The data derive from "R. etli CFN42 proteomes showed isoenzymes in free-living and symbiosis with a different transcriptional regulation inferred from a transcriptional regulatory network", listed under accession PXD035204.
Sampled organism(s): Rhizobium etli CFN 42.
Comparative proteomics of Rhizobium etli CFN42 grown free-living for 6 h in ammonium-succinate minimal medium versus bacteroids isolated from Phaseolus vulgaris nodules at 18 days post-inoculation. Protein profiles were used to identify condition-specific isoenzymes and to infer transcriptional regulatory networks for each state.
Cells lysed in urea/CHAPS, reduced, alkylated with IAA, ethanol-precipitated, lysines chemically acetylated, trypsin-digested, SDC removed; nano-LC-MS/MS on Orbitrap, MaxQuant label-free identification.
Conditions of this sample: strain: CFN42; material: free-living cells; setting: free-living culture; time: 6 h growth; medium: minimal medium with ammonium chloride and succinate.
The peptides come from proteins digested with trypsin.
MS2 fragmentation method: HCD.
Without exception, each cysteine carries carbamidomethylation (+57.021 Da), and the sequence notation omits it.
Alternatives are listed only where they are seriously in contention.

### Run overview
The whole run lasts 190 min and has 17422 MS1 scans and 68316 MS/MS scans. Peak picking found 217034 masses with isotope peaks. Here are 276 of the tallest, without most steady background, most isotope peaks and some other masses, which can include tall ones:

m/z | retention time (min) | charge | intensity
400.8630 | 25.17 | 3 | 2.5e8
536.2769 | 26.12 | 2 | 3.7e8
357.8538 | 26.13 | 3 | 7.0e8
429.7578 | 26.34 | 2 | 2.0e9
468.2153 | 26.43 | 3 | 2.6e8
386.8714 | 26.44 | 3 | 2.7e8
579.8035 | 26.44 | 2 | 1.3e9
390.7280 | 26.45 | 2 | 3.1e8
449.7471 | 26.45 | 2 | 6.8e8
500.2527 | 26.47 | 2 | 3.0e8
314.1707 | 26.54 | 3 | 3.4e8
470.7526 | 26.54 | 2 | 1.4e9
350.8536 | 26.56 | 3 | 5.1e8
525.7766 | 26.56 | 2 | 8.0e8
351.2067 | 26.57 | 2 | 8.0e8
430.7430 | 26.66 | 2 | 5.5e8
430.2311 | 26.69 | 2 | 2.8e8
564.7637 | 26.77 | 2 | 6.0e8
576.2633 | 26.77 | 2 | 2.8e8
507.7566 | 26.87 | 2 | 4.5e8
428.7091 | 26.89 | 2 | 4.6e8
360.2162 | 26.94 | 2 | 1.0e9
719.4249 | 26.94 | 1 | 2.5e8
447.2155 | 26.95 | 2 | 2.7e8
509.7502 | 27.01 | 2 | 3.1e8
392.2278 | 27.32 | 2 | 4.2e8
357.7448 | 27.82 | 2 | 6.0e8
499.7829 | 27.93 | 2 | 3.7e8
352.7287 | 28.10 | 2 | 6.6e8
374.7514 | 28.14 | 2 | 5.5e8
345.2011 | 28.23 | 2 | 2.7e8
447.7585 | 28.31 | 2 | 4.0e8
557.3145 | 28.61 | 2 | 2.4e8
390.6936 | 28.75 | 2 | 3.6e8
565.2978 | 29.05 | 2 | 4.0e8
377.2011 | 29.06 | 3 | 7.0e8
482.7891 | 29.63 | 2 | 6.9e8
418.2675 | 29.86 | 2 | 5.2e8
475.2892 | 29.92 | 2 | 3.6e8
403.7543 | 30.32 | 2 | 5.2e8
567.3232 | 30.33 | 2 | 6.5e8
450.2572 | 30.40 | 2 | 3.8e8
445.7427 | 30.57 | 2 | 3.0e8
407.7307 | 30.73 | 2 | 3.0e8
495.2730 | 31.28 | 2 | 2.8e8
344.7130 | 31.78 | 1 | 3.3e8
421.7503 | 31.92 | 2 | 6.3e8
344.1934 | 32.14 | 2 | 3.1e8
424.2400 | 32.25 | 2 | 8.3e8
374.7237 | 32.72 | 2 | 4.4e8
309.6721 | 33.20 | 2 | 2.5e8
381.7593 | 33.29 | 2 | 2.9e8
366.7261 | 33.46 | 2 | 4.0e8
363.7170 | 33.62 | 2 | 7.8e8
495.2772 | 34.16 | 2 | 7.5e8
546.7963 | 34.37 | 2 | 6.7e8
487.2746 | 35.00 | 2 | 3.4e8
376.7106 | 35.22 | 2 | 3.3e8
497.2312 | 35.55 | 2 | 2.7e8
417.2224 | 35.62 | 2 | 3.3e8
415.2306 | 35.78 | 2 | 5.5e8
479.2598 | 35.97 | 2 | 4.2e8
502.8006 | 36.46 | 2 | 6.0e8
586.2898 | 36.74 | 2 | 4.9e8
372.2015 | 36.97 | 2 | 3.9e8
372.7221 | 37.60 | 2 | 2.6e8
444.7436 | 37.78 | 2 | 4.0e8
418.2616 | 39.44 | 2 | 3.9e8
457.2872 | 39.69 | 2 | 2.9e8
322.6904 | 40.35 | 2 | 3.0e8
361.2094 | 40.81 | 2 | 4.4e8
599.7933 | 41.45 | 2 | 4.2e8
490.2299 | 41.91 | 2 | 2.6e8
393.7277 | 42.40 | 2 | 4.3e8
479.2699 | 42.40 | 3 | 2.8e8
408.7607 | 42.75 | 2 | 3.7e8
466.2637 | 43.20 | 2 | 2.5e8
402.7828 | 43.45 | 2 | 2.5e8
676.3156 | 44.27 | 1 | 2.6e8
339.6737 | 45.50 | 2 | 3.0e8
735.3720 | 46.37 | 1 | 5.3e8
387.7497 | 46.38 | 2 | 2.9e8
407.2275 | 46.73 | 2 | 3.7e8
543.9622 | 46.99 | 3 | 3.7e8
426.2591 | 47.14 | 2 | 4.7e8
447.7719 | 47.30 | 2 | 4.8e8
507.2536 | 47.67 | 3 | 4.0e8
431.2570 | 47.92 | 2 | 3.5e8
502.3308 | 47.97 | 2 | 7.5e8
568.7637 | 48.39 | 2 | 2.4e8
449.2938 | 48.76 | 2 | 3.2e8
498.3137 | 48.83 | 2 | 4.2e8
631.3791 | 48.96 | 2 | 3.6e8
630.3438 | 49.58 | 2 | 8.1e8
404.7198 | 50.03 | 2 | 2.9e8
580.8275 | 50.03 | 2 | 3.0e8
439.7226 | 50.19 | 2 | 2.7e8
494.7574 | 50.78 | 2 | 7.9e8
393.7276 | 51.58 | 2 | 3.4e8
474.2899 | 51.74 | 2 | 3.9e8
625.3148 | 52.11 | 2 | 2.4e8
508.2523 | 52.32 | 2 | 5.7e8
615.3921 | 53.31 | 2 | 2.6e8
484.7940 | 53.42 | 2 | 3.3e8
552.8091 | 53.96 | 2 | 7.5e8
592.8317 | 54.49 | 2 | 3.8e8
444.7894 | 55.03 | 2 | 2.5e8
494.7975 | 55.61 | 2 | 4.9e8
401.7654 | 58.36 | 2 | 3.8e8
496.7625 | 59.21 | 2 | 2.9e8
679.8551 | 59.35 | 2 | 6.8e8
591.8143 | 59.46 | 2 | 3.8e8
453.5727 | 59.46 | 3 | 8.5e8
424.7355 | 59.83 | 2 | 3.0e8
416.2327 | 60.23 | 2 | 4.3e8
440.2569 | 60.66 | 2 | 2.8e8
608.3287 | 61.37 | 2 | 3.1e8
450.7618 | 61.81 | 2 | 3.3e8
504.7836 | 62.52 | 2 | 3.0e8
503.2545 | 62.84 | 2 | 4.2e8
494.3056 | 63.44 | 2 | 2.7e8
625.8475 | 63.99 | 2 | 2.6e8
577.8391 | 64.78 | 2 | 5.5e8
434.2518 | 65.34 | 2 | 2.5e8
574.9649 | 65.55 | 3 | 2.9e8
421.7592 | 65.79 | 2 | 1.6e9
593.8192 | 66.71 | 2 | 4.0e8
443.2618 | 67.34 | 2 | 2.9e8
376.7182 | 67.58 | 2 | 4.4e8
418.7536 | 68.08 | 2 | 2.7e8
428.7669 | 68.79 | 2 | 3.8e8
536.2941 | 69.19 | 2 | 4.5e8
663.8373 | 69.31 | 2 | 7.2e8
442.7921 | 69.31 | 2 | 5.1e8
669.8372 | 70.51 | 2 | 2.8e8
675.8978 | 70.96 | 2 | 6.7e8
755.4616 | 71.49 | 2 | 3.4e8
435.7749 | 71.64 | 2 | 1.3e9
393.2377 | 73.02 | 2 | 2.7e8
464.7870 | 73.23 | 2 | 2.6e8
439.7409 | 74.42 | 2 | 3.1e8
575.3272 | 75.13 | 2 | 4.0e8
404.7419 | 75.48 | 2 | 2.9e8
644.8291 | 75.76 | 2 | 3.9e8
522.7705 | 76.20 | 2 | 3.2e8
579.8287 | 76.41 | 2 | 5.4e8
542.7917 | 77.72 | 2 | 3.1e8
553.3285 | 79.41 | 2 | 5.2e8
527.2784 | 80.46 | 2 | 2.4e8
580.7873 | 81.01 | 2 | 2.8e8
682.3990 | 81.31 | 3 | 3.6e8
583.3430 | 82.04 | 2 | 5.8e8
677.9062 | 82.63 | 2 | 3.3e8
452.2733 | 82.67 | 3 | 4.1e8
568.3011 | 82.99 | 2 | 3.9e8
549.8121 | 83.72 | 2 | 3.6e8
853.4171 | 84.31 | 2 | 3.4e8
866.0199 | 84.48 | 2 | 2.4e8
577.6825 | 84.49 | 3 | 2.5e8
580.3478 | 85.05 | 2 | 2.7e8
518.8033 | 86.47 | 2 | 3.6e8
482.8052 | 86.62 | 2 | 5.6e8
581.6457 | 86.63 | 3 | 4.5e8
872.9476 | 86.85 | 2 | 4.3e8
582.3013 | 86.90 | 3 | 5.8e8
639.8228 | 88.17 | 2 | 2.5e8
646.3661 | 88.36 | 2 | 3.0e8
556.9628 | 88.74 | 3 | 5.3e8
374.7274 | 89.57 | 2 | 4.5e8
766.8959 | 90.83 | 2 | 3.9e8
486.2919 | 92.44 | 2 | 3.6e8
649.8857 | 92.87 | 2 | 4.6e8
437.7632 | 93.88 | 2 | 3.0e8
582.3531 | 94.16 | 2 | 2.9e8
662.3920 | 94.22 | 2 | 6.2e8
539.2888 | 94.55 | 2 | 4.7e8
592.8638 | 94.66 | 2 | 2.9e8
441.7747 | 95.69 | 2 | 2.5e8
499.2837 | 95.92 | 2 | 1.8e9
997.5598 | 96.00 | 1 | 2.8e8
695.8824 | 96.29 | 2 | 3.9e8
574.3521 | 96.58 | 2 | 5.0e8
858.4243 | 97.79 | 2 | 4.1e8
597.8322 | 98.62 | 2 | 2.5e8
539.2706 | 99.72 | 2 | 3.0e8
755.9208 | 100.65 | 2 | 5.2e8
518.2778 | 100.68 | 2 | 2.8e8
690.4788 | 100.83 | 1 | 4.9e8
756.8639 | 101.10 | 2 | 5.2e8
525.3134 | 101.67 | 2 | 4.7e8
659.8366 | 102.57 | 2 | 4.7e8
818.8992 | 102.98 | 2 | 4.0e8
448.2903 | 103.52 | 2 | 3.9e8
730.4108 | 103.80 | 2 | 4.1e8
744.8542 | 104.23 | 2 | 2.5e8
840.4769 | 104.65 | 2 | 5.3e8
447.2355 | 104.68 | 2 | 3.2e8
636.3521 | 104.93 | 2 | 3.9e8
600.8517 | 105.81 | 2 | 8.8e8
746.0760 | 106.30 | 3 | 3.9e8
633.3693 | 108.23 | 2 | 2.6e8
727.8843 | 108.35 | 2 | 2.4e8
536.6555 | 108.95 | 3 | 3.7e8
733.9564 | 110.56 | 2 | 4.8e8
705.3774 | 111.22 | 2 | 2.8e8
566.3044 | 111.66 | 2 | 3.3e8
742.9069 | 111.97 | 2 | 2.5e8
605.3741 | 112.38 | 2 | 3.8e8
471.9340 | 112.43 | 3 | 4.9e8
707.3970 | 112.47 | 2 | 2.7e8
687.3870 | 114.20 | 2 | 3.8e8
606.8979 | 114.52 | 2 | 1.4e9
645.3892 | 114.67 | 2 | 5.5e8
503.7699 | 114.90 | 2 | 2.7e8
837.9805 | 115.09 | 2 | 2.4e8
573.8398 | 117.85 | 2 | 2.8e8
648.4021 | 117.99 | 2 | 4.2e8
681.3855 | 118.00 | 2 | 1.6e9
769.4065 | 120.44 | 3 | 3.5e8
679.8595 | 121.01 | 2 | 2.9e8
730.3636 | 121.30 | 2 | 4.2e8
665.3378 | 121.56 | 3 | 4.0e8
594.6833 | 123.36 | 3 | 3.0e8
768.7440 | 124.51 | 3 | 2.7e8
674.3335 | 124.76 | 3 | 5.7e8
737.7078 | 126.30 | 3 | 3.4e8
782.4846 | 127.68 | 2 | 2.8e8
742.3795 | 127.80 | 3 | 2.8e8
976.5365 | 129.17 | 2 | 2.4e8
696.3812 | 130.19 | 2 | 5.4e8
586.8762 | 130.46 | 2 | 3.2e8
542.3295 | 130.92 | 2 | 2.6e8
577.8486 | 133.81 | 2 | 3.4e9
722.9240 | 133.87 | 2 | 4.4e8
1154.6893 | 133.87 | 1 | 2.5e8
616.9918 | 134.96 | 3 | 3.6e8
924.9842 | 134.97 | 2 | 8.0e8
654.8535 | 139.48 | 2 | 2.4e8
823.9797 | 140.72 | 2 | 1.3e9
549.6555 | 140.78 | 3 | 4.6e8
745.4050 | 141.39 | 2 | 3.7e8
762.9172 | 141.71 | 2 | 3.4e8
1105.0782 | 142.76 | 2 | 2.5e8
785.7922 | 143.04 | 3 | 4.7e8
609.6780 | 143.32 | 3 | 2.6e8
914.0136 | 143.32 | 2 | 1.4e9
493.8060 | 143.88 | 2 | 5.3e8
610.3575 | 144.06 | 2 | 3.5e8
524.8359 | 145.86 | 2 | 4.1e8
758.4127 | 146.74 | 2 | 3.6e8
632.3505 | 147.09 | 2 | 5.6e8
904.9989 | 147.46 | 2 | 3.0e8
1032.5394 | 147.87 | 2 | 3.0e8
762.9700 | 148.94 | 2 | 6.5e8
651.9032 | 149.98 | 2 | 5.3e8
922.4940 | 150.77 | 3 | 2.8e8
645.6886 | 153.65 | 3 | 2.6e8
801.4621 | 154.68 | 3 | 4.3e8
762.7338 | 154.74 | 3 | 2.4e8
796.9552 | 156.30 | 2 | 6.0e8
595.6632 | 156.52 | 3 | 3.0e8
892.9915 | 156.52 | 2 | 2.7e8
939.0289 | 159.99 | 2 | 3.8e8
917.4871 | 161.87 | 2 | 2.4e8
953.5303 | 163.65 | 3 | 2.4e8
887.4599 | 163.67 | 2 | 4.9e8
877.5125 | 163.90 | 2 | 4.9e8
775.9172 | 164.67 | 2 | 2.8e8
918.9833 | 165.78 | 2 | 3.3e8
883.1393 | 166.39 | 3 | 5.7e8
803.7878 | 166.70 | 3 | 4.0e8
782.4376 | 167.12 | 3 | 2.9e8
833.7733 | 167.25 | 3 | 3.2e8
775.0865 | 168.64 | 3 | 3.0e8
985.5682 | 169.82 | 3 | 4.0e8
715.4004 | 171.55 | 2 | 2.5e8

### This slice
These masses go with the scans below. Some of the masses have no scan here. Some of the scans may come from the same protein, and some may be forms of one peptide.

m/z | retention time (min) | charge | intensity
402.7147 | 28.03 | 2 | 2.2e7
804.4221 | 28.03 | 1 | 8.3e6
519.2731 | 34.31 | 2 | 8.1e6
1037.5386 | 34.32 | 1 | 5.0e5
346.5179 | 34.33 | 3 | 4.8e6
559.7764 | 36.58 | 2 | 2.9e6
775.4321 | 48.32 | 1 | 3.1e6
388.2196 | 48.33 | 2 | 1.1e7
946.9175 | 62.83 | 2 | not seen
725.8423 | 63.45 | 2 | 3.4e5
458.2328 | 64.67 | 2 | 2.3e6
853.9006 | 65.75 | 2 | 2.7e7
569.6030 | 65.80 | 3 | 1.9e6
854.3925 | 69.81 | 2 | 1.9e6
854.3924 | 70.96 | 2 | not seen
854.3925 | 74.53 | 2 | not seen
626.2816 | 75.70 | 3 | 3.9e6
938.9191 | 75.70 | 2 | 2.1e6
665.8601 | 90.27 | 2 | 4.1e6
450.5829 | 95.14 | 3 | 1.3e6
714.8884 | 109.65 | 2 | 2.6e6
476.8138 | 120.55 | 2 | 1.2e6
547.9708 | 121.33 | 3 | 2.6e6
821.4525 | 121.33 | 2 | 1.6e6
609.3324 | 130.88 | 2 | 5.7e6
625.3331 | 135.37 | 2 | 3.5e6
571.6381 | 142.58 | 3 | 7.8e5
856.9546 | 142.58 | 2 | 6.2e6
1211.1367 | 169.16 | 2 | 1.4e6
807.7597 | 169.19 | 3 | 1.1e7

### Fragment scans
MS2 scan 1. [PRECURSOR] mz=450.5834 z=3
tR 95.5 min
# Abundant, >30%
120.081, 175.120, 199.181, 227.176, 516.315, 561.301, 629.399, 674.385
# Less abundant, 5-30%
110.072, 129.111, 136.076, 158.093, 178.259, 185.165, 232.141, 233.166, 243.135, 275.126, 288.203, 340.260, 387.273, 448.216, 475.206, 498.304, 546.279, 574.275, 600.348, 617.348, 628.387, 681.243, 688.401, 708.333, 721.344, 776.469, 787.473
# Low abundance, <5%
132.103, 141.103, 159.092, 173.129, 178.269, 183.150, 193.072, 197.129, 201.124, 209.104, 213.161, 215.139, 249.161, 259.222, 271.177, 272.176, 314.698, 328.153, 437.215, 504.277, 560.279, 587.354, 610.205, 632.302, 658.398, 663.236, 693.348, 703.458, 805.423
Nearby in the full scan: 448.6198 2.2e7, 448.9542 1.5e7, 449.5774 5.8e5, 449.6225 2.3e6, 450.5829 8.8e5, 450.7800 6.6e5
Suggested sequence: HHAEVFLEVLR - 0.99
Source protein: Probable alkanal monooxygenase (Bacterial liciferase alpha chain) like protein (RHE_CH02675, Q2K6U0)
Peaks accounted for: y_1+ +R 175.120 | y_2+ +L 288.203 | y_3+ +V 387.273 | y_4+ +E 516.315 | y_5+ +L 629.399 | y_6+ +F 776.469 | b_2+ +HH 275.126 | b_4+ +AE 475.206 | b_5+ +V 574.275 | b_6+ +F 721.344 | y_1-NH3+ 158.093 | y_2-NH3+ 271.177 | y_4-H2O+ 498.304 | b_3-H2O+ 328.153 | a_5+ 546.279 | a_6+ 693.348 | internal HAEV 437.215 | imm(H) 110.072 | imm(F) 120.081

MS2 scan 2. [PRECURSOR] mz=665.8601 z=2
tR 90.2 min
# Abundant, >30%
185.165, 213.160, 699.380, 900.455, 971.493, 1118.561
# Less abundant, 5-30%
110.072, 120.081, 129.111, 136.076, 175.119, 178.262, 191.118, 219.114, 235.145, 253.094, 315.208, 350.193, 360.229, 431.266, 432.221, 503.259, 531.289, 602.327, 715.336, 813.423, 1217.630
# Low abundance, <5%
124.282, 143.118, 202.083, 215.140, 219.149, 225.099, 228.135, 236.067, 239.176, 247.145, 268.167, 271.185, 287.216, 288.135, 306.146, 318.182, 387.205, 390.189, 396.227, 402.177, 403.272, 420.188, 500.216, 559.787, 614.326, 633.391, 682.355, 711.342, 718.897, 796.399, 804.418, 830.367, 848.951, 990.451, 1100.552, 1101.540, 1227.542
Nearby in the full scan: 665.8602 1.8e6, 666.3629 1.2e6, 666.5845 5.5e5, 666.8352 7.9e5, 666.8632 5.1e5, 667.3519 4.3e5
Suggested sequence: IVFASNPAVGAER - 0.99
Source protein: beta-mannosidase (manB2, Q2K7F2)
Peaks accounted for: y_1+ +R 175.119 | y_4+ +GAE 432.221 | y_5+ +V 531.289 | y_6+ +A 602.327 | y_7+ +P 699.380 | y_7++ 350.193 | y_8+ +N 813.423 | y_9+ +S 900.455 | y_10+ +A 971.493 | y_11+ +F 1118.561 | y_11++ 559.787 | y_12+ +V 1217.630 | b_2+ +IV 213.160 | b_3+ +F 360.229 | b_4+ +A 431.266 | y_7-NH3+ 682.355 | y_8-NH3+ 796.399 | y_11-H2O+ 1100.552 | y_11-NH3+ 1101.540 | b_6-H2O+ 614.326 | a_2+ 185.165 | a_4+ 403.272 | internal FA-CO 191.118 | internal SN 202.083 | internal FA 219.114 | internal VF-CO 219.149 | internal AVG 228.135 | internal VF 247.145 | internal PAV 268.167 | internal FAS-H2O 288.135 | internal FAS 306.146 | internal VFA 318.182 | internal PAVGA 396.227 | internal FASN 420.188 | imm(F) 120.081

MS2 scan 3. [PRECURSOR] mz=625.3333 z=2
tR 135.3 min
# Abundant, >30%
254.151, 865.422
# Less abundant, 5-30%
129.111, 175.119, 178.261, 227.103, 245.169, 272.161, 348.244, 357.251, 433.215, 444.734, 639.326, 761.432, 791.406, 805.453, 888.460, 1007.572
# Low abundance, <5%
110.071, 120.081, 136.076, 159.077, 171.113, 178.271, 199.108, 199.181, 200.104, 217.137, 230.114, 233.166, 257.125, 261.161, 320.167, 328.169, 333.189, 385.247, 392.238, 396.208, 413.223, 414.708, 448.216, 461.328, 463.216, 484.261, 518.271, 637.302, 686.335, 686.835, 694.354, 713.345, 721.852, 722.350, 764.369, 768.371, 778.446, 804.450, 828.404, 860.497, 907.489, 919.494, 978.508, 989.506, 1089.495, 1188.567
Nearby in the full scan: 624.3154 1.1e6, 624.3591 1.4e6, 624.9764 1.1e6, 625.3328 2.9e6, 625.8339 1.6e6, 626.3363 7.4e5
Suggested sequence: ASLIPEPYFGR - 0.95
Source protein: beta-mannosidase (manB2, Q2K7F2)
Peaks accounted for: y_1+ +R 175.119 | y_5+ 639.326 | y_5++ 320.167 | y_6+ +E 768.371 | y_7+ +P 865.422 | y_7++ 433.215 | y_8+ +I 978.508 | b_2+ +AS 159.077 | b_3+ +L 272.161 | b_4+ +I 385.247 | b_3-H2O+ 254.151 | a_4+ 357.251 | internal PE-CO 199.108 | internal PE 227.103 | imm(F) 120.081 | imm(Y) 136.076

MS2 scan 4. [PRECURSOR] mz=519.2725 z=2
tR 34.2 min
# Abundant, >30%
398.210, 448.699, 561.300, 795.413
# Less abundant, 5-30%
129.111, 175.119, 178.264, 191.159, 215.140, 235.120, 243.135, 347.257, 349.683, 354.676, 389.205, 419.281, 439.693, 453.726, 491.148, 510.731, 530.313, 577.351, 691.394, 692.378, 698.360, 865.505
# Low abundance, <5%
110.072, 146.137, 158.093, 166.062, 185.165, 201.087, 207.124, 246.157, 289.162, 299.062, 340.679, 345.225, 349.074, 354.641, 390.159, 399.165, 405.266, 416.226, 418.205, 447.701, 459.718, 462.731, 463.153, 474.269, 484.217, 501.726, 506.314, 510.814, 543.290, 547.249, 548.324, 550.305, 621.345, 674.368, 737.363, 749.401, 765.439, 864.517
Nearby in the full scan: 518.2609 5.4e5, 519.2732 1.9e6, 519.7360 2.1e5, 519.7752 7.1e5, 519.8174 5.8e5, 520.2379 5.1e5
Suggested sequence: LEPHSEGLR - 0.98
Source protein: Probable alkanal monooxygenase (Bacterial liciferase alpha chain) like protein (RHE_CH02675, Q2K6U0)
Peaks accounted for: y_1+ +R 175.119 | y_3+ +GL 345.225 | y_4+ +E 474.269 | y_5+ +S 561.300 | y_6+ +H 698.360 | y_6++ 349.683 | y_7+ +P 795.413 | y_7++ 398.210 | y_8++ +E 462.731 | b_2+ +LE 243.135 | y_1-NH3+ 158.093 | y_5-H2O+ 543.290 | y_6-H2O++ 340.679 | y_7-H2O++ 389.205 | y_8-H2O++ 453.726 | a_2+ 215.140 | internal PH-CO 207.124 | internal PH 235.120 | imm(H) 110.072

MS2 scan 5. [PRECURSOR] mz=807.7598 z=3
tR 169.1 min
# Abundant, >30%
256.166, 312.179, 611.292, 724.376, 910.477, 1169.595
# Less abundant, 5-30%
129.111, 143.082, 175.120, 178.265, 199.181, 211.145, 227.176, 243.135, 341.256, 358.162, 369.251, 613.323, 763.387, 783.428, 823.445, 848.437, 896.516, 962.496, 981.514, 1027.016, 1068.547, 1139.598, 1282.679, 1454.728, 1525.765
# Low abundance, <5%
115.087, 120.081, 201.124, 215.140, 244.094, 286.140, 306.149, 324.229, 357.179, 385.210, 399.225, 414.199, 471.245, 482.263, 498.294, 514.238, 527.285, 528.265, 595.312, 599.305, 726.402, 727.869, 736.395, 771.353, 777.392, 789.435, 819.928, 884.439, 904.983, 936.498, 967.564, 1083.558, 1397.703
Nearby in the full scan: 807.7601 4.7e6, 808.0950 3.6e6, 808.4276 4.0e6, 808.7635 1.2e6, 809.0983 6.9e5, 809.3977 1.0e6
Suggested sequence: AALLEDLGLAGDITSASVIPSDHR - 0.99
Source protein: Probable nicotinate-nucleotide pyrophosphorylase [carboxylating] (nadC, Q2JZX3)
Peaks accounted for: y_1+ +R 175.120 | y_2+ +H 312.179 | y_4+ +SD 514.238 | y_5+ +P 611.292 | y_5++ 306.149 | y_6+ +I 724.376 | y_7+ +V 823.445 | y_8+ +S 910.477 | y_9+ +A 981.514 | y_10+ +S 1068.547 | y_11+ +T 1169.595 | y_12+ +I 1282.679 | y_13+ +D 1397.703 | y_14+ +G 1454.728 | y_14++ 727.869 | y_15+ +A 1525.765 | y_15++ 763.387 | y_16++ +L 819.928 | y_17++ +G 848.437 | y_18++ +L 904.983 | y_19++ +D 962.496 | y_20++ +E 1027.016 | y_21++ +L 1083.558 | b_2+ +AA 143.082 | b_3+ +L 256.166 | b_4+ +L 369.251 | b_5+ +E 498.294 | b_6+ +D 613.323 | b_7+ +L 726.402 | b_8+ +G 783.428 | b_9+ +L 896.516 | b_12+ +AGD 1139.598 | b_6-H2O+ 595.312 | a_2+ 115.087 | a_4+ 341.256 | internal LL-CO 199.181 | internal IP 211.145 | internal IT 215.140 | internal LL 227.176 | internal LE 243.135 | internal AGD 244.094 | internal DLG 286.140 | internal LAGD 357.179 | internal LED 358.162 | internal DLGL 399.225 | internal LLED 471.245

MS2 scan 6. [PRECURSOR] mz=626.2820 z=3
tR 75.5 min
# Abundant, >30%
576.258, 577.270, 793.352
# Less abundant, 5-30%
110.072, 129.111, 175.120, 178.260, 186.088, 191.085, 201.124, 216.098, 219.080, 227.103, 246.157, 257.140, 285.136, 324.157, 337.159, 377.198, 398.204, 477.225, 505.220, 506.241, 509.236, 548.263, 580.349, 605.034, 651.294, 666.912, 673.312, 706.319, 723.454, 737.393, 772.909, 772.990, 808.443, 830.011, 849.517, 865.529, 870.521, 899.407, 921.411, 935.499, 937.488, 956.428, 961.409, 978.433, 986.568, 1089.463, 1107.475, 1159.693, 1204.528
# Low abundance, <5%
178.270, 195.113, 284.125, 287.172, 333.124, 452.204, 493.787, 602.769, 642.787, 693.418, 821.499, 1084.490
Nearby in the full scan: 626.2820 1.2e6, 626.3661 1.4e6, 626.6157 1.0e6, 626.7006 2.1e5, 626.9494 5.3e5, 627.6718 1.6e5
Suggested sequence: HFGYAPPEGQSEAEMAR - 0.99
Source protein: Probable alkanal monooxygenase (Bacterial liciferase alpha chain) like protein (RHE_CH02675, Q2K6U0)
Peaks accounted for: y_1+ +R 175.120 | y_2+ +A 246.157 | y_3+ +M 377.198 | y_4+ +E 506.241 | y_6+ +EA 706.319 | y_7+ +S 793.352 | y_8+ +Q 921.411 | y_9+ +G 978.433 | y_10+ +E 1107.475 | y_11+ +P 1204.528 | y_11++ 602.769 | y_12++ +P 651.294 | b_2+ +HF 285.136 | b_4+ +GY 505.220 | b_5+ +A 576.258 | b_6+ +P 673.312 | b_6++ 337.159 | b_8+ +PE 899.407 | b_9+ +G 956.428 | b_10+ +Q 1084.490 | y_8-H2O++ 452.204 | y_9-NH3+ 961.409 | y_10-H2O+ 1089.463 | y_12-NH3++ 642.787 | a_2+ 257.140 | a_4+ 477.225 | a_5+ 548.263 | internal GQ 186.088 | internal PP 195.113 | internal QS 216.098 | internal PE 227.103 | internal PEG 284.125 | internal PPE 324.157 | internal PPEGQ 509.236 | imm(H) 110.072

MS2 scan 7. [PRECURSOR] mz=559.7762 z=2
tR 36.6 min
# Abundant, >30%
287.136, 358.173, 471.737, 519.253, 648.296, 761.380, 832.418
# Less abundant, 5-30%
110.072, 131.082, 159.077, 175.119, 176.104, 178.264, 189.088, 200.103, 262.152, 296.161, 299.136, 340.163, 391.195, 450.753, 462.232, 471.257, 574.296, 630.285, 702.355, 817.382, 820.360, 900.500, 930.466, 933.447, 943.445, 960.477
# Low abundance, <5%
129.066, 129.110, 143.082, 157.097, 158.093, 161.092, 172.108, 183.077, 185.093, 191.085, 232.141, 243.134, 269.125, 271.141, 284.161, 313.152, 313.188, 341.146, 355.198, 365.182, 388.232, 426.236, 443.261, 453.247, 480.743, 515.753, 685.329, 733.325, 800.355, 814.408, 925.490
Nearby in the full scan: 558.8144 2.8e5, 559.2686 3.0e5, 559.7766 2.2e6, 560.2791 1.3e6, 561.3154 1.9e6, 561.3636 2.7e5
Suggested sequence: STIDQGEVNR - 0.90
Source protein: Ubiquinone biosynthesis O-methyltransferase (ubiG, Q2K3S8)
Peaks accounted for: y_1+ +R 175.119 | y_3+ +VN 388.232 | y_5+ +GE 574.296 | y_6+ +Q 702.355 | y_7+ +D 817.382 | y_8+ +I 930.466 | b_2+ +ST 189.088 | y_1-NH3+ 158.093 | y_6-NH3+ 685.329 | y_7-NH3+ 800.355 | b_3-H2O+ 284.161 | a_2+ 161.092

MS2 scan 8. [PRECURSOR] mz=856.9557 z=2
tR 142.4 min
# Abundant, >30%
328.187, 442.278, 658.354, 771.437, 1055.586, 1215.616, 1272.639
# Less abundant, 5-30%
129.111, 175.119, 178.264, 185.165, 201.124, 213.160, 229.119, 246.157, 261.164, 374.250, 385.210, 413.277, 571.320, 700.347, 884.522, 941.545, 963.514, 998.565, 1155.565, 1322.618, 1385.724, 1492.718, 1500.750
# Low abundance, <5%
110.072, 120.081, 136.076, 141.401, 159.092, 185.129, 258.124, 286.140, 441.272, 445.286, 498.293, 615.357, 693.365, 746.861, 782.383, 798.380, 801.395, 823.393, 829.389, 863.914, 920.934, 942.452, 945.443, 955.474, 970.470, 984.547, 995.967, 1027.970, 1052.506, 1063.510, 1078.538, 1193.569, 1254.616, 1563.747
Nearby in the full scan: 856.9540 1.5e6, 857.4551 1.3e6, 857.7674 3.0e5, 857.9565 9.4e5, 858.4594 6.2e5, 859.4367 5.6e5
Suggested sequence: VLDIGCGGGLLSEPVAR - 0.99
Source protein: Ubiquinone biosynthesis O-methyltransferase (ubiG, Q2K3S8)
Peaks accounted for: y_1+ +R 175.119 | y_2+ +A 246.157 | y_4+ +PV 442.278 | y_5+ +E 571.320 | y_6+ +S 658.354 | y_7+ +L 771.437 | y_8+ +L 884.522 | y_9+ +G 941.545 | y_10+ +G 998.565 | y_11+ +G 1055.586 | y_12+ +C 1215.616 | y_13+ +G 1272.639 | y_14+ +I 1385.724 | y_14++ 693.365 | y_15+ +D 1500.750 | b_2+ +VL 213.160 | b_3+ +D 328.187 | b_4+ +I 441.272 | b_5+ +G 498.293 | b_9+ 829.389 | a_2+ 185.165 | a_4+ 413.277 | a_9+ 801.395 | internal LS 201.124 | internal LD 229.119 | internal DIG 286.140

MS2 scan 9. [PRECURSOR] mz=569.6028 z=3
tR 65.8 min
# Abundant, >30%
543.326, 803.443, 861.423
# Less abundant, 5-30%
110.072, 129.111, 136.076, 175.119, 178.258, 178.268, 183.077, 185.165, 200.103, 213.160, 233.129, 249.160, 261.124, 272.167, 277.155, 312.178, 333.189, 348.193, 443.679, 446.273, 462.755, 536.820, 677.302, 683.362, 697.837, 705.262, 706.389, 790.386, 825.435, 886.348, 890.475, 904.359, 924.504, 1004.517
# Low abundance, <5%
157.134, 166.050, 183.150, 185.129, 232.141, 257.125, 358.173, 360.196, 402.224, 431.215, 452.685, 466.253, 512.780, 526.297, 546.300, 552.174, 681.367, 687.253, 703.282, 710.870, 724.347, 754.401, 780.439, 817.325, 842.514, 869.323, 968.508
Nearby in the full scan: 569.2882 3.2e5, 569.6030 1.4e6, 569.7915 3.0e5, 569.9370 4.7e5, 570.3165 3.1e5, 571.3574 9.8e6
Suggested sequence: AQGTGCQNSPYPLTGR - 0.99
Source protein: Hypothetical conserved protein (RHE_PD00032, Q8KKW2)
Peaks accounted for: y_1+ +R 175.119 | y_2+ +G 232.141 | y_3+ +T 333.189 | y_4+ +L 446.273 | y_5+ +P 543.326 | y_5++ 272.167 | y_6+ +Y 706.389 | y_7+ +P 803.443 | y_7++ 402.224 | y_8+ +S 890.475 | y_9+ +N 1004.517 | b_2+ +AQ 200.103 | b_3+ +G 257.125 | b_4+ +T 358.173 | b_7+ +GCQ 703.282 | b_8+ +N 817.325 | b_9+ +S 904.359 | y_5-NH3+ 526.297 | b_2-NH3+ 183.077 | b_9-H2O+ 886.348 | internal PY-CO 233.129 | internal PY 261.124 | imm(Y) 136.076

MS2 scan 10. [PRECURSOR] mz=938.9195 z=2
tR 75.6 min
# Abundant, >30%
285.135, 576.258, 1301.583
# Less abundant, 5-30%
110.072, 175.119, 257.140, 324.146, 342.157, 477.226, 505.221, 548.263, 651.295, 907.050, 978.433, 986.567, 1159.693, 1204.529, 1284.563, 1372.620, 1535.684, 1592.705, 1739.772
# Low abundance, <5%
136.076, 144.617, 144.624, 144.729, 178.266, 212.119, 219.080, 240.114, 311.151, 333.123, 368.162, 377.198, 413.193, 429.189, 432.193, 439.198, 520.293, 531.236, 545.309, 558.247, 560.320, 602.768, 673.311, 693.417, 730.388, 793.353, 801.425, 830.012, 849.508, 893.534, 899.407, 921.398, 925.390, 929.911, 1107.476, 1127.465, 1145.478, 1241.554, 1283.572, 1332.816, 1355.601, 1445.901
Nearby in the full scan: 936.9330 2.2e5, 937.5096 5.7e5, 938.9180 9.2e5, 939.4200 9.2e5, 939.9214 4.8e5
Same neutral mass as scan 6, at another charge and at about the same time. Shared peaks include that scan's y_1+, y_3+, y_7+, y_9+, y_10+, y_11+, y_11++ and y_12++.
Suggested sequence: HFGYAPPEGQSEAEMAR - 0.99
Source protein: Probable alkanal monooxygenase (Bacterial liciferase alpha chain) like protein (RHE_CH02675, Q2K6U0)
Peaks accounted for: y_1+ +R 175.119 | y_3+ +MA 377.198 | y_7+ 793.353 | y_9+ +GQ 978.433 | y_10+ +E 1107.476 | y_11+ +P 1204.529 | y_11++ 602.768 | y_12+ +P 1301.583 | y_12++ 651.295 | y_13+ +A 1372.620 | y_14+ +Y 1535.684 | y_15+ +G 1592.705 | y_16+ +F 1739.772 | b_2+ +HF 285.135 | b_3+ +G 342.157 | b_4+ +Y 505.221 | b_5+ +A 576.258 | b_6+ +P 673.311 | b_8+ +PE 899.407 | y_12-H2O+ 1283.572 | y_12-NH3+ 1284.563 | y_13-NH3+ 1355.601 | b_3-H2O+ 324.146 | b_5-H2O+ 558.247 | a_2+ 257.140 | a_4+ 477.226 | a_5+ 548.263 | precursor-H2O++ 929.911 | internal FGY 368.162 | internal FGYA 439.198 | imm(H) 110.072 | imm(Y) 136.076

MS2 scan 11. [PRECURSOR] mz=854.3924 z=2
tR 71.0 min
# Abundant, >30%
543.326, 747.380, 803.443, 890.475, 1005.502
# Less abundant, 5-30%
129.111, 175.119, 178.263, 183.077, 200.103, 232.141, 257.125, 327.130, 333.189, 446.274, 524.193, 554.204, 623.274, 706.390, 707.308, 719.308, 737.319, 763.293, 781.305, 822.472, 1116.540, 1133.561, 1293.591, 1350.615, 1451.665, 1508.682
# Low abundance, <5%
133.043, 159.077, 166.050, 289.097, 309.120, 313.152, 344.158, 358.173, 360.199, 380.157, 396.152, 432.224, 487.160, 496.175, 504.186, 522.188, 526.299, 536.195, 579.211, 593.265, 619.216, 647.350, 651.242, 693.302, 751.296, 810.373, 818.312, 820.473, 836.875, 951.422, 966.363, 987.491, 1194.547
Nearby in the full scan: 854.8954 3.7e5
Compared with scan 9, this peptide measures about 0.98 Da heavier. Shared peaks include scan 9's y_1+, y_2+, y_3+, y_4+, y_5+, y_6+, y_7+ and y_8+. Shifted by that mass: scan 9's b_8+ to 818.312, y_9+ to 1005.502.
Suggested sequence: AQGTGCQN[Deamidated]SPYPLTGR - 0.99
Source protein: Hypothetical conserved protein (RHE_PD00032, Q8KKW2)
Peaks accounted for: y_1+ +R 175.119 | y_2+ +G 232.141 | y_3+ +T 333.189 | y_4+ +L 446.274 | y_5+ +P 543.326 | y_6+ +Y 706.390 | y_7+ +P 803.443 | y_8+ +S 890.475 | y_9+ +N[Deamidated] 1005.502 | y_10+ +Q 1133.561 | y_11+ +C 1293.591 | y_12+ +G 1350.615 | y_13+ +T 1451.665 | y_14+ +G 1508.682 | b_2+ +AQ 200.103 | b_3+ +G 257.125 | b_4+ +T 358.173 | b_8+ 818.312 | y_5-NH3+ 526.299 | y_9-H2O+ 987.491 | y_10-NH3+ 1116.540 | b_2-NH3+ 183.077 | internal GT 159.077 | internal CQ 289.097 | internal QGTG 344.158 | imm(C(cam)) 133.043

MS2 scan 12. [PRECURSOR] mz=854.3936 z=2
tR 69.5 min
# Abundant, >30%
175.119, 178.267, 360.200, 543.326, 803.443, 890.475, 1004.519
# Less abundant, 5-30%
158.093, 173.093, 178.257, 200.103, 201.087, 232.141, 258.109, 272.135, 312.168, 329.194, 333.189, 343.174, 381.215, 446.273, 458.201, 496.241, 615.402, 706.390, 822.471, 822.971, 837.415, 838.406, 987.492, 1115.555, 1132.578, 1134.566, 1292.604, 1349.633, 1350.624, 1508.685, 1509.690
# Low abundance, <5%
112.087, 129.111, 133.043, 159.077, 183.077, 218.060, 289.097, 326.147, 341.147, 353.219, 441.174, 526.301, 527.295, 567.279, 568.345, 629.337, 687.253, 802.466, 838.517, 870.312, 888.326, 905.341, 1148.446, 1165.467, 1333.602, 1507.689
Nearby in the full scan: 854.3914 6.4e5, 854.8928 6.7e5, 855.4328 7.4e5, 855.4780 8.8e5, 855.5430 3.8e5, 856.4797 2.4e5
Same precursor as scan 11. A modification may sit on another residue here, which would move the fragments between the two sites. Recurring here: scan 11's y_1+, y_2+, y_3+, y_4+, y_5+, y_6+, y_7+ and y_8+.
Suggested sequence: AQ[Deamidated]GTGCQNSPYPLTGR - 0.90
Source protein: Hypothetical conserved protein (RHE_PD00032, Q8KKW2)
Peaks accounted for: y_1+ +R 175.119 | y_2+ +G 232.141 | y_3+ +T 333.189 | y_4+ +L 446.273 | y_5+ +P 543.326 | y_6+ +Y 706.390 | y_7+ +P 803.443 | y_8+ +S 890.475 | y_9+ +N 1004.519 | y_10+ +Q 1132.578 | y_11+ +C 1292.604 | y_12+ +G 1349.633 | y_14+ +GT 1507.689 | b_2+ +AQ[Deamidated] 201.087 | b_3+ +G 258.109 | b_9+ 905.341 | b_11+ +PY 1165.467 | y_1-NH3+ 158.093 | y_5-NH3+ 526.301 | y_9-NH3+ 987.492 | y_10-NH3+ 1115.555 | b_2-H2O+ 183.077 | b_4-H2O+ 341.147 | b_9-NH3+ 888.326 | a_2+ 173.093 | internal GT 159.077 | internal GC 218.060 | internal CQ 289.097 | imm(R-NH3) 112.087 | imm(C(cam)) 133.043 | y_14+ isotope 1508.685 | y_14+ 2nd isotope 1509.690

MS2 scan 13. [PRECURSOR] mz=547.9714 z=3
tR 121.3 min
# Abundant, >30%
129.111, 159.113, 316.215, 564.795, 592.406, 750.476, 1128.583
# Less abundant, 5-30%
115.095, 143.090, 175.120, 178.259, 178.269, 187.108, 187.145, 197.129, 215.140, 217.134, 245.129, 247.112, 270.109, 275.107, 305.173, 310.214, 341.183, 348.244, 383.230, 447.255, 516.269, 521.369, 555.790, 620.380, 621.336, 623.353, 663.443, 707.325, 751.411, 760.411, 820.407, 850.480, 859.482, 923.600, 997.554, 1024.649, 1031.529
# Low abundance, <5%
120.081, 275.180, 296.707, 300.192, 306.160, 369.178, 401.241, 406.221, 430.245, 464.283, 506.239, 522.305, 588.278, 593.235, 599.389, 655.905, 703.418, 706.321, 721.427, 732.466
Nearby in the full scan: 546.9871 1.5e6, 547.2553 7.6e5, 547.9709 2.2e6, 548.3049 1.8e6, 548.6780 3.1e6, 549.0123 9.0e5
Suggested sequence: SVITLPGDVHTALYR - 0.99
Source protein: beta-mannosidase (manB2, Q2K7F2)
Peaks accounted for: y_1+ +R 175.120 | y_4+ +ALY 522.305 | y_5+ +T 623.353 | y_6+ +H 760.411 | y_7+ +V 859.482 | y_7++ 430.245 | y_9+ +GD 1031.529 | y_9++ 516.269 | y_10+ +P 1128.583 | y_10++ 564.795 | y_11++ +L 621.336 | b_2+ +SV 187.108 | b_3+ +I 300.192 | b_4+ +T 401.241 | y_10-H2O++ 555.790 | b_4-H2O+ 383.230 | a_2+ 159.113 | internal PGD 270.109 | internal PGDV 369.178 | internal PGDVH 506.239

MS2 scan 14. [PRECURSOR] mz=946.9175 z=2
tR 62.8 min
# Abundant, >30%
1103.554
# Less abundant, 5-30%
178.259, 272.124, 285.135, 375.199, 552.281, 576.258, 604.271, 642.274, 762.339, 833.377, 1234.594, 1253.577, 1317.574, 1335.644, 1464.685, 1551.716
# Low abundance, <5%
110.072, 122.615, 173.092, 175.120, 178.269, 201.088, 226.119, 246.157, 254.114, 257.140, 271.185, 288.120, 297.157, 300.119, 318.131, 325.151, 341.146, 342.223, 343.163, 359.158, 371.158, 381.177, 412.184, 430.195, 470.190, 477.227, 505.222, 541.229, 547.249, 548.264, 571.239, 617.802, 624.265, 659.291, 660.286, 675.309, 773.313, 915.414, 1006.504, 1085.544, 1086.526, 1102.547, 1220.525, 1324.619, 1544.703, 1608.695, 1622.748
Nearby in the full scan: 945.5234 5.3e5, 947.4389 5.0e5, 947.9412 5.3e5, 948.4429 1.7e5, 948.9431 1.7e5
Against scan 10, the neutral mass is about 16.00 Da heavier. The peaks in common include scan 10's b_2+, b_4+, b_5+ and y_1+. Shifted by that mass, divided by the ion's charge: scan 10's y_11+ to 1220.525, y_12+ to 1317.574, y_12++ to 659.291, y_15+ to 1608.695.
Suggested sequence: HFGYAPPEGQSEAEM[Oxidation]AR - 0.90
Source protein: Probable alkanal monooxygenase (Bacterial liciferase alpha chain) like protein (RHE_CH02675, Q2K6U0)
Peaks accounted for: y_1+ +R 175.120 | y_2+ +A 246.157 | y_11+ 1220.525 | y_12+ +P 1317.574 | y_12++ 659.291 | y_15+ +GYA 1608.695 | b_2+ +HF 285.135 | b_4+ +GY 505.222 | b_5+ +A 576.258 | y_12-CH4SO+ 1253.577 | y_13-CH4SO+ 1324.619 | y_15-CH4SO+ 1544.703 | b_12-NH3++ 642.274 | a_2+ 257.140 | a_4+ 477.227 | a_5+ 548.264 | imm(H) 110.072

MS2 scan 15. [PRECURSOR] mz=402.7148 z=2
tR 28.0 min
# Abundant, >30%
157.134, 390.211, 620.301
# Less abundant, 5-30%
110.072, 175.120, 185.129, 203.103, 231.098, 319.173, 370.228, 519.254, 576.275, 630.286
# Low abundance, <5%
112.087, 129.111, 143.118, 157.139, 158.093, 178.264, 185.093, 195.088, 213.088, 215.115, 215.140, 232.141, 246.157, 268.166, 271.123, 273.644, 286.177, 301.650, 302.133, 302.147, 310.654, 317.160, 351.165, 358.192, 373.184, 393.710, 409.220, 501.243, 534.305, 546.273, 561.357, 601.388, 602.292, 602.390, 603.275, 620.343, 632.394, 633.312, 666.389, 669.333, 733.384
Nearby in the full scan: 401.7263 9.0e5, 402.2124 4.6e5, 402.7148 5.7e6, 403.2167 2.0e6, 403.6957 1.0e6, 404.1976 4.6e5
Suggested sequence: AITEASGR - 0.99
Source protein: Probable nicotinate-nucleotide pyrophosphorylase [carboxylating] (nadC, Q2JZX3)
Peaks accounted for: y_1+ +R 175.120 | y_2+ +G 232.141 | y_3+ +S 319.173 | y_4+ +A 390.211 | y_5+ +E 519.254 | y_6+ +T 620.301 | y_6++ 310.654 | y_7+ +I 733.384 | b_2+ +AI 185.129 | b_3+ +T 286.177 | y_1-NH3+ 158.093 | y_2-NH3+ 215.115 | y_3-NH3+ 302.147 | y_4-NH3+ 373.184 | y_5-H2O+ 501.243 | y_6-H2O+ 602.292 | y_6-NH3+ 603.275 | y_6-H2O++ 301.650 | y_7-H2O++ 358.192 | b_3-H2O+ 268.166 | a_2+ 157.134 | precursor-H2O++ 393.710 | internal TE-CO 203.103 | internal TE-H2O 213.088 | internal IT 215.140 | internal TE 231.098 | internal TEA 302.133 | imm(R-NH3) 112.087

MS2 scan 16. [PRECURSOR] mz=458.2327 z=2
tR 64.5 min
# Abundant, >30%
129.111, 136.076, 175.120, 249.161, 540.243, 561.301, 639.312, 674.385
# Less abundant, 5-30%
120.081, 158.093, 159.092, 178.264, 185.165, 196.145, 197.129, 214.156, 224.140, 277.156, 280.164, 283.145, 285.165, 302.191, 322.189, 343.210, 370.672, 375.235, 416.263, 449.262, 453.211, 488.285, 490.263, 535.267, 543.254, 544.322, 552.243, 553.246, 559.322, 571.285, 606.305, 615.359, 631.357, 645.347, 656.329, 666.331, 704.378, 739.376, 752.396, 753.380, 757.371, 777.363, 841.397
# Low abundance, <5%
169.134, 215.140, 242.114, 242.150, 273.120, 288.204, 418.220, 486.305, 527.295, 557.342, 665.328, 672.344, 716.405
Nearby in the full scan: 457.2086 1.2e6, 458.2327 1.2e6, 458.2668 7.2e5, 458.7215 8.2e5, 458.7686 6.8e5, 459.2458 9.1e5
Suggested sequence: YLVSYDR - 0.99
Source protein: beta-mannosidase (manB2, Q2K7F2)
Peaks accounted for: y_1+ +R 175.120 | y_3+ +YD 453.211 | y_4+ +S 540.243 | y_5+ +V 639.312 | y_6+ +L 752.396 | b_2+ +YL 277.156 | y_1-NH3+ 158.093 | y_2-NH3+ 273.120 | a_2+ 249.161 | imm(Y) 136.076
Looks chimeric with: QIIADVTR, 2+, precursor 458.27. Ions: b_2+ 242.150 | y_3+ 375.235 | y_4+ 490.263 | y_5+ 561.301 | y_6+ 674.385

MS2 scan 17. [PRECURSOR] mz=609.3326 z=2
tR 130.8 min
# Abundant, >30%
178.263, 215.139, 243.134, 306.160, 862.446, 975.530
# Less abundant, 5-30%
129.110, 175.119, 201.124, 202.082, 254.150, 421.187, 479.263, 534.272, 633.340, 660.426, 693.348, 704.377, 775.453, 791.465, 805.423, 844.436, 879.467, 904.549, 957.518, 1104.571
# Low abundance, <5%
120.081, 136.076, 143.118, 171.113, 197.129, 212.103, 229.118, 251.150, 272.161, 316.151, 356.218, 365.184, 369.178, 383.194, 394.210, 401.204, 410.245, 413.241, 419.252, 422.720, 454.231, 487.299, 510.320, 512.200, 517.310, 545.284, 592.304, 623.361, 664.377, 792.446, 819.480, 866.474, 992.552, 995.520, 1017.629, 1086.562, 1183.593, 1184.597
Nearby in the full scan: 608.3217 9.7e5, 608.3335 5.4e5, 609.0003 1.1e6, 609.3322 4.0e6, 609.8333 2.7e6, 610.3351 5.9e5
Suggested sequence: IEIGTAVIDMR - 0.99
Source protein: Probable alkanal monooxygenase (Bacterial liciferase alpha chain) like protein (RHE_CH02675, Q2K6U0)
Peaks accounted for: y_1+ +R 175.119 | y_2+ +M 306.160 | y_3+ +D 421.187 | y_4+ +I 534.272 | y_5+ +V 633.340 | y_6+ +A 704.377 | y_7+ +T 805.423 | y_8+ +G 862.446 | y_9+ +I 975.530 | y_10+ +E 1104.571 | b_2+ +IE 243.134 | b_3+ +I 356.218 | b_4+ +G 413.241 | y_7-H2O++ 394.210 | y_8-H2O+ 844.436 | y_8-H2O++ 422.720 | y_9-H2O+ 957.518 | y_9-H2O++ 479.263 | y_10-H2O+ 1086.562 | a_2+ 215.139 | internal IG-CO 143.118 | internal IG 171.113 | internal ID-CO 201.124 | internal ID 229.118 | internal IGT-H2O 254.150 | internal IGT 272.161 | internal EIGT 401.204

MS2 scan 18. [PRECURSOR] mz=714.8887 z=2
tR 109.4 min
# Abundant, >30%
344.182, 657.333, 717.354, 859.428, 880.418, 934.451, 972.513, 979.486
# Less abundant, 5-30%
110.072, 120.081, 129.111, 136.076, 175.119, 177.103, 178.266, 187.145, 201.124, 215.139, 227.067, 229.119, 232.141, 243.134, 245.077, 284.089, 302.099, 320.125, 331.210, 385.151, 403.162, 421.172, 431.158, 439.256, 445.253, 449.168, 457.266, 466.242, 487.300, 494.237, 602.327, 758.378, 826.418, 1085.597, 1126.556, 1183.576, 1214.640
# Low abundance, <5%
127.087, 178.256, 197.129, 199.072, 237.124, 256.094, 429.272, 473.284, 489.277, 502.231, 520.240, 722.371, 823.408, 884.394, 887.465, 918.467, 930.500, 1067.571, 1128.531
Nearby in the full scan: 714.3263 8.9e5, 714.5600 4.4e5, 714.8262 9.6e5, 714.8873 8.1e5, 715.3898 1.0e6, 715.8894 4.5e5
Suggested sequence: TIELITTPDAAGAR - 0.99
Source protein: beta-mannosidase (manB2, Q2K7F2)
Peaks accounted for: y_1+ +R 175.119 | y_5+ 445.253 | y_7+ +PD 657.333 | y_8+ +T 758.378 | y_9+ +T 859.428 | y_10+ +I 972.513 | y_11+ +L 1085.597 | y_12+ +E 1214.640 | b_2+ +TI 215.139 | b_3+ +E 344.182 | b_4+ +L 457.266 | b_2-H2O+ 197.129 | b_4-H2O+ 439.256 | a_2+ 187.145 | a_4+ 429.272
Looks chimeric with: EDGFVYDDGVVGR, 2+, precursor 714.33. Ions: y_2+ 232.141 | b_2+ 245.077 | b_3+ 302.099 | y_3+ 331.210 | b_4+ 449.168 | y_5+ 487.300 | y_6+ 602.327 | y_7+ 717.354 | y_8+ 880.418 | y_9+ 979.486 | y_10+ 1126.556 | y_11+ 1183.576

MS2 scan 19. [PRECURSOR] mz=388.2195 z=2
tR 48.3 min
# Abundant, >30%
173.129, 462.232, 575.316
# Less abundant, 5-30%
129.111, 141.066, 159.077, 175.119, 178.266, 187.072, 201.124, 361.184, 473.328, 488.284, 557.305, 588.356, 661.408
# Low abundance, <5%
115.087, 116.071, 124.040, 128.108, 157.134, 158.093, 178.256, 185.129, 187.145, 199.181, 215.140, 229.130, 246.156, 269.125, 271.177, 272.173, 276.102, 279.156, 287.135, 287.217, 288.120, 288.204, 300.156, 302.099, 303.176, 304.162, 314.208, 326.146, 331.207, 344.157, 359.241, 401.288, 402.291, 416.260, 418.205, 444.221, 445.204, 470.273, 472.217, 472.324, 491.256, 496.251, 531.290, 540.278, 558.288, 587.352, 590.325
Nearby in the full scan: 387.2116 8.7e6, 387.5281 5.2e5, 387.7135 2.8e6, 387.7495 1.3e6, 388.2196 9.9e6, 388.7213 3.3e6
Suggested sequence: SLLTGER - 0.99
Source protein: Probable nicotinate-nucleotide pyrophosphorylase [carboxylating] (nadC, Q2JZX3)
Peaks accounted for: y_1+ +R 175.119 | y_2+ +E 304.162 | y_3+ +G 361.184 | y_4+ +T 462.232 | y_5+ +L 575.316 | b_2+ +SL 201.124 | b_3+ +L 314.208 | y_1-NH3+ 158.093 | y_2-NH3+ 287.135 | y_3-NH3+ 344.157 | y_4-H2O+ 444.221 | y_4-NH3+ 445.204 | y_5-H2O+ 557.305 | y_5-NH3+ 558.288 | y_5-H2O++ 279.156 | a_2+ 173.129 | internal TG-H2O 141.066 | internal TG 159.077 | internal GE 187.072 | internal LT-CO 187.145 | internal LT 215.140 | internal TGE 288.120

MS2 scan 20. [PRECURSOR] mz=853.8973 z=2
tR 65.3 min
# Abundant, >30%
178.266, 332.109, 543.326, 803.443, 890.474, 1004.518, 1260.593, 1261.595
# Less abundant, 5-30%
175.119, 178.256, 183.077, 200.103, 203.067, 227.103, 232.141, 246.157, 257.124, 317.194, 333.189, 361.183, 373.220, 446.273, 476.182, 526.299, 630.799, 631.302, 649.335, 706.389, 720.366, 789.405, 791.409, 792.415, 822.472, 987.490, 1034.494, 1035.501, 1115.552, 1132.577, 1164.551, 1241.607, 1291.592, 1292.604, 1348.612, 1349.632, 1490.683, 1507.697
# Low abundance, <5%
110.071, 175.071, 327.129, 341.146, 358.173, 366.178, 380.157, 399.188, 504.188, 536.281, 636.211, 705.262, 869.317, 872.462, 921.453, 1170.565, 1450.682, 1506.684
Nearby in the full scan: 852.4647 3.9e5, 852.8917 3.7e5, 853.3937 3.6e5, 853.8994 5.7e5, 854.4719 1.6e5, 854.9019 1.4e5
The same neutral mass as scan 9, at another charge and at about the same time. Recurring here: scan 9's y_2+, y_3+, y_4+, y_5+, y_6+, y_7+, y_8+ and y_9+.
Suggested sequence: AQGTGCQNSPYPLTGR - 0.99
Source protein: Hypothetical conserved protein (RHE_PD00032, Q8KKW2)
Peaks accounted for: y_1+ +R 175.119 | y_2+ +G 232.141 | y_3+ +T 333.189 | y_4+ +L 446.273 | y_5+ +P 543.326 | y_6+ +Y 706.389 | y_7+ +P 803.443 | y_8+ +S 890.474 | y_9+ +N 1004.518 | y_10+ +Q 1132.577 | y_11+ +C 1292.604 | y_12+ +G 1349.632 | y_13+ +T 1450.682 | y_14+ +G 1507.697 | b_2+ +AQ 200.103 | b_3+ +G 257.124 | b_4+ +T 358.173 | y_5-NH3+ 526.299 | y_8-H2O+ 872.462 | y_9-NH3+ 987.490 | y_10-NH3+ 1115.552 | y_14-NH3+ 1490.683 | b_2-NH3+ 183.077 | b_4-NH3+ 341.146

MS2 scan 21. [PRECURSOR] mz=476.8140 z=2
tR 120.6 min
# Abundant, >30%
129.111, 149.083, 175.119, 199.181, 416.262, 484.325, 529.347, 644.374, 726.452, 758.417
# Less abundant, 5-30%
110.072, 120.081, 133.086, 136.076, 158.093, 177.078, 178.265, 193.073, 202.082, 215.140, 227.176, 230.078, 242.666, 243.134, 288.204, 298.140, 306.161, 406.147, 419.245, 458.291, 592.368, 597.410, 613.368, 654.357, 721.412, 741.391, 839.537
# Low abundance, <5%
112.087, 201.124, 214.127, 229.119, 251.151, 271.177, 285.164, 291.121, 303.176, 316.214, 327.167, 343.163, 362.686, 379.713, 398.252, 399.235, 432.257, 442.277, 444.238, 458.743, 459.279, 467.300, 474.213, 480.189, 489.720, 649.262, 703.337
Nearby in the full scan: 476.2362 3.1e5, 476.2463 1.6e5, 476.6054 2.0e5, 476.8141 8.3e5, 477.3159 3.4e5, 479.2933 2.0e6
Suggested sequence: LIIEPLVR - 0.95
Source protein: Probable nicotinate-nucleotide pyrophosphorylase [carboxylating] (nadC, Q2JZX3)
Peaks accounted for: y_1+ +R 175.119 | y_4+ +PLV 484.325 | y_4++ 242.666 | y_5+ +E 613.368 | y_6+ +I 726.452 | y_7+ +I 839.537 | b_2+ +LI 227.176 | y_1-NH3+ 158.093 | y_4-NH3+ 467.300 | a_2+ 199.181 | imm(R-NH3) 112.087

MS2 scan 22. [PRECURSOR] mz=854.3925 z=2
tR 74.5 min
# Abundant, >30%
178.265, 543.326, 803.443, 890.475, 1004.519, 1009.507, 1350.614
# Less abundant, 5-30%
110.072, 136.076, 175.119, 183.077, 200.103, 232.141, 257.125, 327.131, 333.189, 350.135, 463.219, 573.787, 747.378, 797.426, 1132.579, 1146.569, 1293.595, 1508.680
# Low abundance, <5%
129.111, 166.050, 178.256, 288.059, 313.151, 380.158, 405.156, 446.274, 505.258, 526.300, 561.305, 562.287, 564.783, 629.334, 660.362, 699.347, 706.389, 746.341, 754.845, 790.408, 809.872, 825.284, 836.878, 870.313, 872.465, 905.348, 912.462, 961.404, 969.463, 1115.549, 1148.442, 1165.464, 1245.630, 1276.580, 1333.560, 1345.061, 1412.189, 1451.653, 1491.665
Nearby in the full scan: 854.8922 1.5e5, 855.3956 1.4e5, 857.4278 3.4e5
The same precursor as scan 11, but 4 min later. A modification may sit on another residue here, which would move the fragments between the two sites. Shared peaks include scan 11's y_5+, y_6+, y_7+, y_8+, y_11+, y_12+, y_13+ and y_14+.
Suggested sequence: AQGTGCQ[Deamidated]NSPYPLTGR - 0.95
Source protein: Hypothetical conserved protein (RHE_PD00032, Q8KKW2)
Peaks accounted for: y_1+ +R 175.119 | y_2+ +G 232.141 | y_3+ +T 333.189 | y_4+ +L 446.274 | y_5+ +P 543.326 | y_6+ +Y 706.389 | y_7+ +P 803.443 | y_8+ +S 890.475 | y_9+ +N 1004.519 | y_11+ +CQ[Deamidated] 1293.595 | y_12+ +G 1350.614 | y_13+ +T 1451.653 | y_14+ +G 1508.680 | y_14++ 754.845 | b_2+ +AQ 200.103 | b_3+ +G 257.125 | b_9+ 905.348 | b_11+ +PY 1165.464 | y_5-NH3+ 526.300 | y_8-H2O+ 872.465 | y_10-H2O+ 1115.549 | y_14-NH3+ 1491.665 | y_15-H2O++ 809.872 | b_2-NH3+ 183.077 | b_11-NH3+ 1148.442 | internal PYPLTG 629.334 | imm(Y) 136.076

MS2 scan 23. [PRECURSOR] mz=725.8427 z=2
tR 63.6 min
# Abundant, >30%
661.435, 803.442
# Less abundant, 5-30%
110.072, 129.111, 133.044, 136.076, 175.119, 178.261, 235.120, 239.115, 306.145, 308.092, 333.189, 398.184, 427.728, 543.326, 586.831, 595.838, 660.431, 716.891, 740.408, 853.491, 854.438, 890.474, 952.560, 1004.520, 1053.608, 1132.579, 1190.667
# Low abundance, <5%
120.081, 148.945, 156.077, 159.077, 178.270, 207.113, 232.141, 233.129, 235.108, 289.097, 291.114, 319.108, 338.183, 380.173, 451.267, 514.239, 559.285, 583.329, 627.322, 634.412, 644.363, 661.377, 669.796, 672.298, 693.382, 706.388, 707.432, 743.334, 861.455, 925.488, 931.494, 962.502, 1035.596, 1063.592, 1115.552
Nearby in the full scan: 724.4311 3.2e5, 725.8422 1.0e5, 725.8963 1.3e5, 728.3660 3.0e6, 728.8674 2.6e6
Against scan 20, the neutral mass is about 256.11 Da lighter. Recurring here: scan 20's y_2+, y_3+, y_5+, y_6+, y_7+, y_8+, y_9+ and y_10+.
Suggested sequence: TGCQNSPYPLTGR - 0.99
Source protein: Hypothetical conserved protein (RHE_PD00032, Q8KKW2)
Peaks accounted for: y_1+ +R 175.119 | y_2+ +G 232.141 | y_3+ +T 333.189 | y_5+ +PL 543.326 | y_6+ +Y 706.388 | y_7+ +P 803.442 | y_8+ +S 890.474 | y_9+ +N 1004.520 | y_10+ +Q 1132.579 | b_2+ +TG 159.077 | b_3+ +C 319.108 | y_10-NH3+ 1115.552 | a_3+ 291.114 | imm(C(cam)) 133.044 | imm(Y) 136.076

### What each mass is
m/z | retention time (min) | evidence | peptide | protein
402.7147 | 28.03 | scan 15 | AITEASGR | nadC
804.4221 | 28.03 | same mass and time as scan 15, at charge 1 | AITEASGR | nadC
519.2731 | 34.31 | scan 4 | LEPHSEGLR | Probable alkanal monooxygenase (Bacterial liciferase alpha chain) like protein (Q2K6U0)
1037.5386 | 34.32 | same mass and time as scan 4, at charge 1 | LEPHSEGLR | Probable alkanal monooxygenase (Bacterial liciferase alpha chain) like protein (Q2K6U0)
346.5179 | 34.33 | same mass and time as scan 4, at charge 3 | LEPHSEGLR | Probable alkanal monooxygenase (Bacterial liciferase alpha chain) like protein (Q2K6U0)
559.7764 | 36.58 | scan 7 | STIDQGEVNR | ubiG
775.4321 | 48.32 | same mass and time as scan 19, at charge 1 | SLLTGER | nadC
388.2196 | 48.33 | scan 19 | SLLTGER | nadC
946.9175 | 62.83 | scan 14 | HFGYAPPEGQSEAEM[Oxidation]AR | Probable alkanal monooxygenase (Bacterial liciferase alpha chain) like protein (Q2K6U0)
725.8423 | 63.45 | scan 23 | TGCQNSPYPLTGR | Hypothetical conserved protein (Q8KKW2)
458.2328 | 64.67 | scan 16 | YLVSYDR | manB2
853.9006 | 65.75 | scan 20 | AQGTGCQNSPYPLTGR | Hypothetical conserved protein (Q8KKW2)
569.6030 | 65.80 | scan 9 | AQGTGCQNSPYPLTGR | Hypothetical conserved protein (Q8KKW2)
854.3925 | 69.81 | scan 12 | AQ[Deamidated]GTGCQNSPYPLTGR | Hypothetical conserved protein (Q8KKW2)
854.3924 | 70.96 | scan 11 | AQGTGCQN[Deamidated]SPYPLTGR | Hypothetical conserved protein (Q8KKW2)
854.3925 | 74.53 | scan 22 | AQGTGCQ[Deamidated]NSPYPLTGR | Hypothetical conserved protein (Q8KKW2)
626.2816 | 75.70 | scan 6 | HFGYAPPEGQSEAEMAR | Probable alkanal monooxygenase (Bacterial liciferase alpha chain) like protein (Q2K6U0)
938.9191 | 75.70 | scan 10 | HFGYAPPEGQSEAEMAR | Probable alkanal monooxygenase (Bacterial liciferase alpha chain) like protein (Q2K6U0)
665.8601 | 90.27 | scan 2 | IVFASNPAVGAER | manB2
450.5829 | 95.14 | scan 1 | HHAEVFLEVLR | Probable alkanal monooxygenase (Bacterial liciferase alpha chain) like protein (Q2K6U0)
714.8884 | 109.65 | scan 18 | TIELITTPDAAGAR | manB2
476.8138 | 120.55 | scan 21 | LIIEPLVR | nadC
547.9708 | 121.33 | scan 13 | SVITLPGDVHTALYR | manB2
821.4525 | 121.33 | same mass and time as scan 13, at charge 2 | SVITLPGDVHTALYR | manB2
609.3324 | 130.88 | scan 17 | IEIGTAVIDMR | Probable alkanal monooxygenase (Bacterial liciferase alpha chain) like protein (Q2K6U0)
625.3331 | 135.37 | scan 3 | ASLIPEPYFGR | manB2
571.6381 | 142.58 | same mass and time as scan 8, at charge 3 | VLDIGCGGGLLSEPVAR | ubiG
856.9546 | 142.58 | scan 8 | VLDIGCGGGLLSEPVAR | ubiG
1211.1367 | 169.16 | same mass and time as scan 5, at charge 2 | AALLEDLGLAGDITSASVIPSDHR | nadC
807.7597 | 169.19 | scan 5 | AALLEDLGLAGDITSASVIPSDHR | nadC

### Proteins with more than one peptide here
- Scans 1, 4, 6, 10, 14 and 17: 4 peptides of Probable alkanal monooxygenase (Bacterial liciferase alpha chain) like protein (RHE_CH02675, Q2K6U0). These scans cover residues 73-83, 123-150 and 172-180 of its 340 residues.
- Scans 2, 3, 13, 16 and 18: 5 peptides of beta-mannosidase (manB2, Q2K7F2). These scans cover residues 27-52, 127-139, 292-305 and 440-446 of its 819 residues.
- Scans 5, 15, 19 and 21: 4 peptides of Probable nicotinate-nucleotide pyrophosphorylase [carboxylating] (nadC, Q2JZX3). These scans cover residues 9-40, 97-103 and 239-246 of its 288 residues.
- Scans 7 and 8: 2 peptides of Ubiquinone biosynthesis O-methyltransferase (ubiG, Q2K3S8). These scans cover residues 7-16 and 68-84 of its 248 residues.
- Scans 9, 11, 12, 20, 22 and 23: 2 peptides of Hypothetical conserved protein (RHE_PD00032, Q8KKW2). These scans cover residues 65-80 of its 155 residues.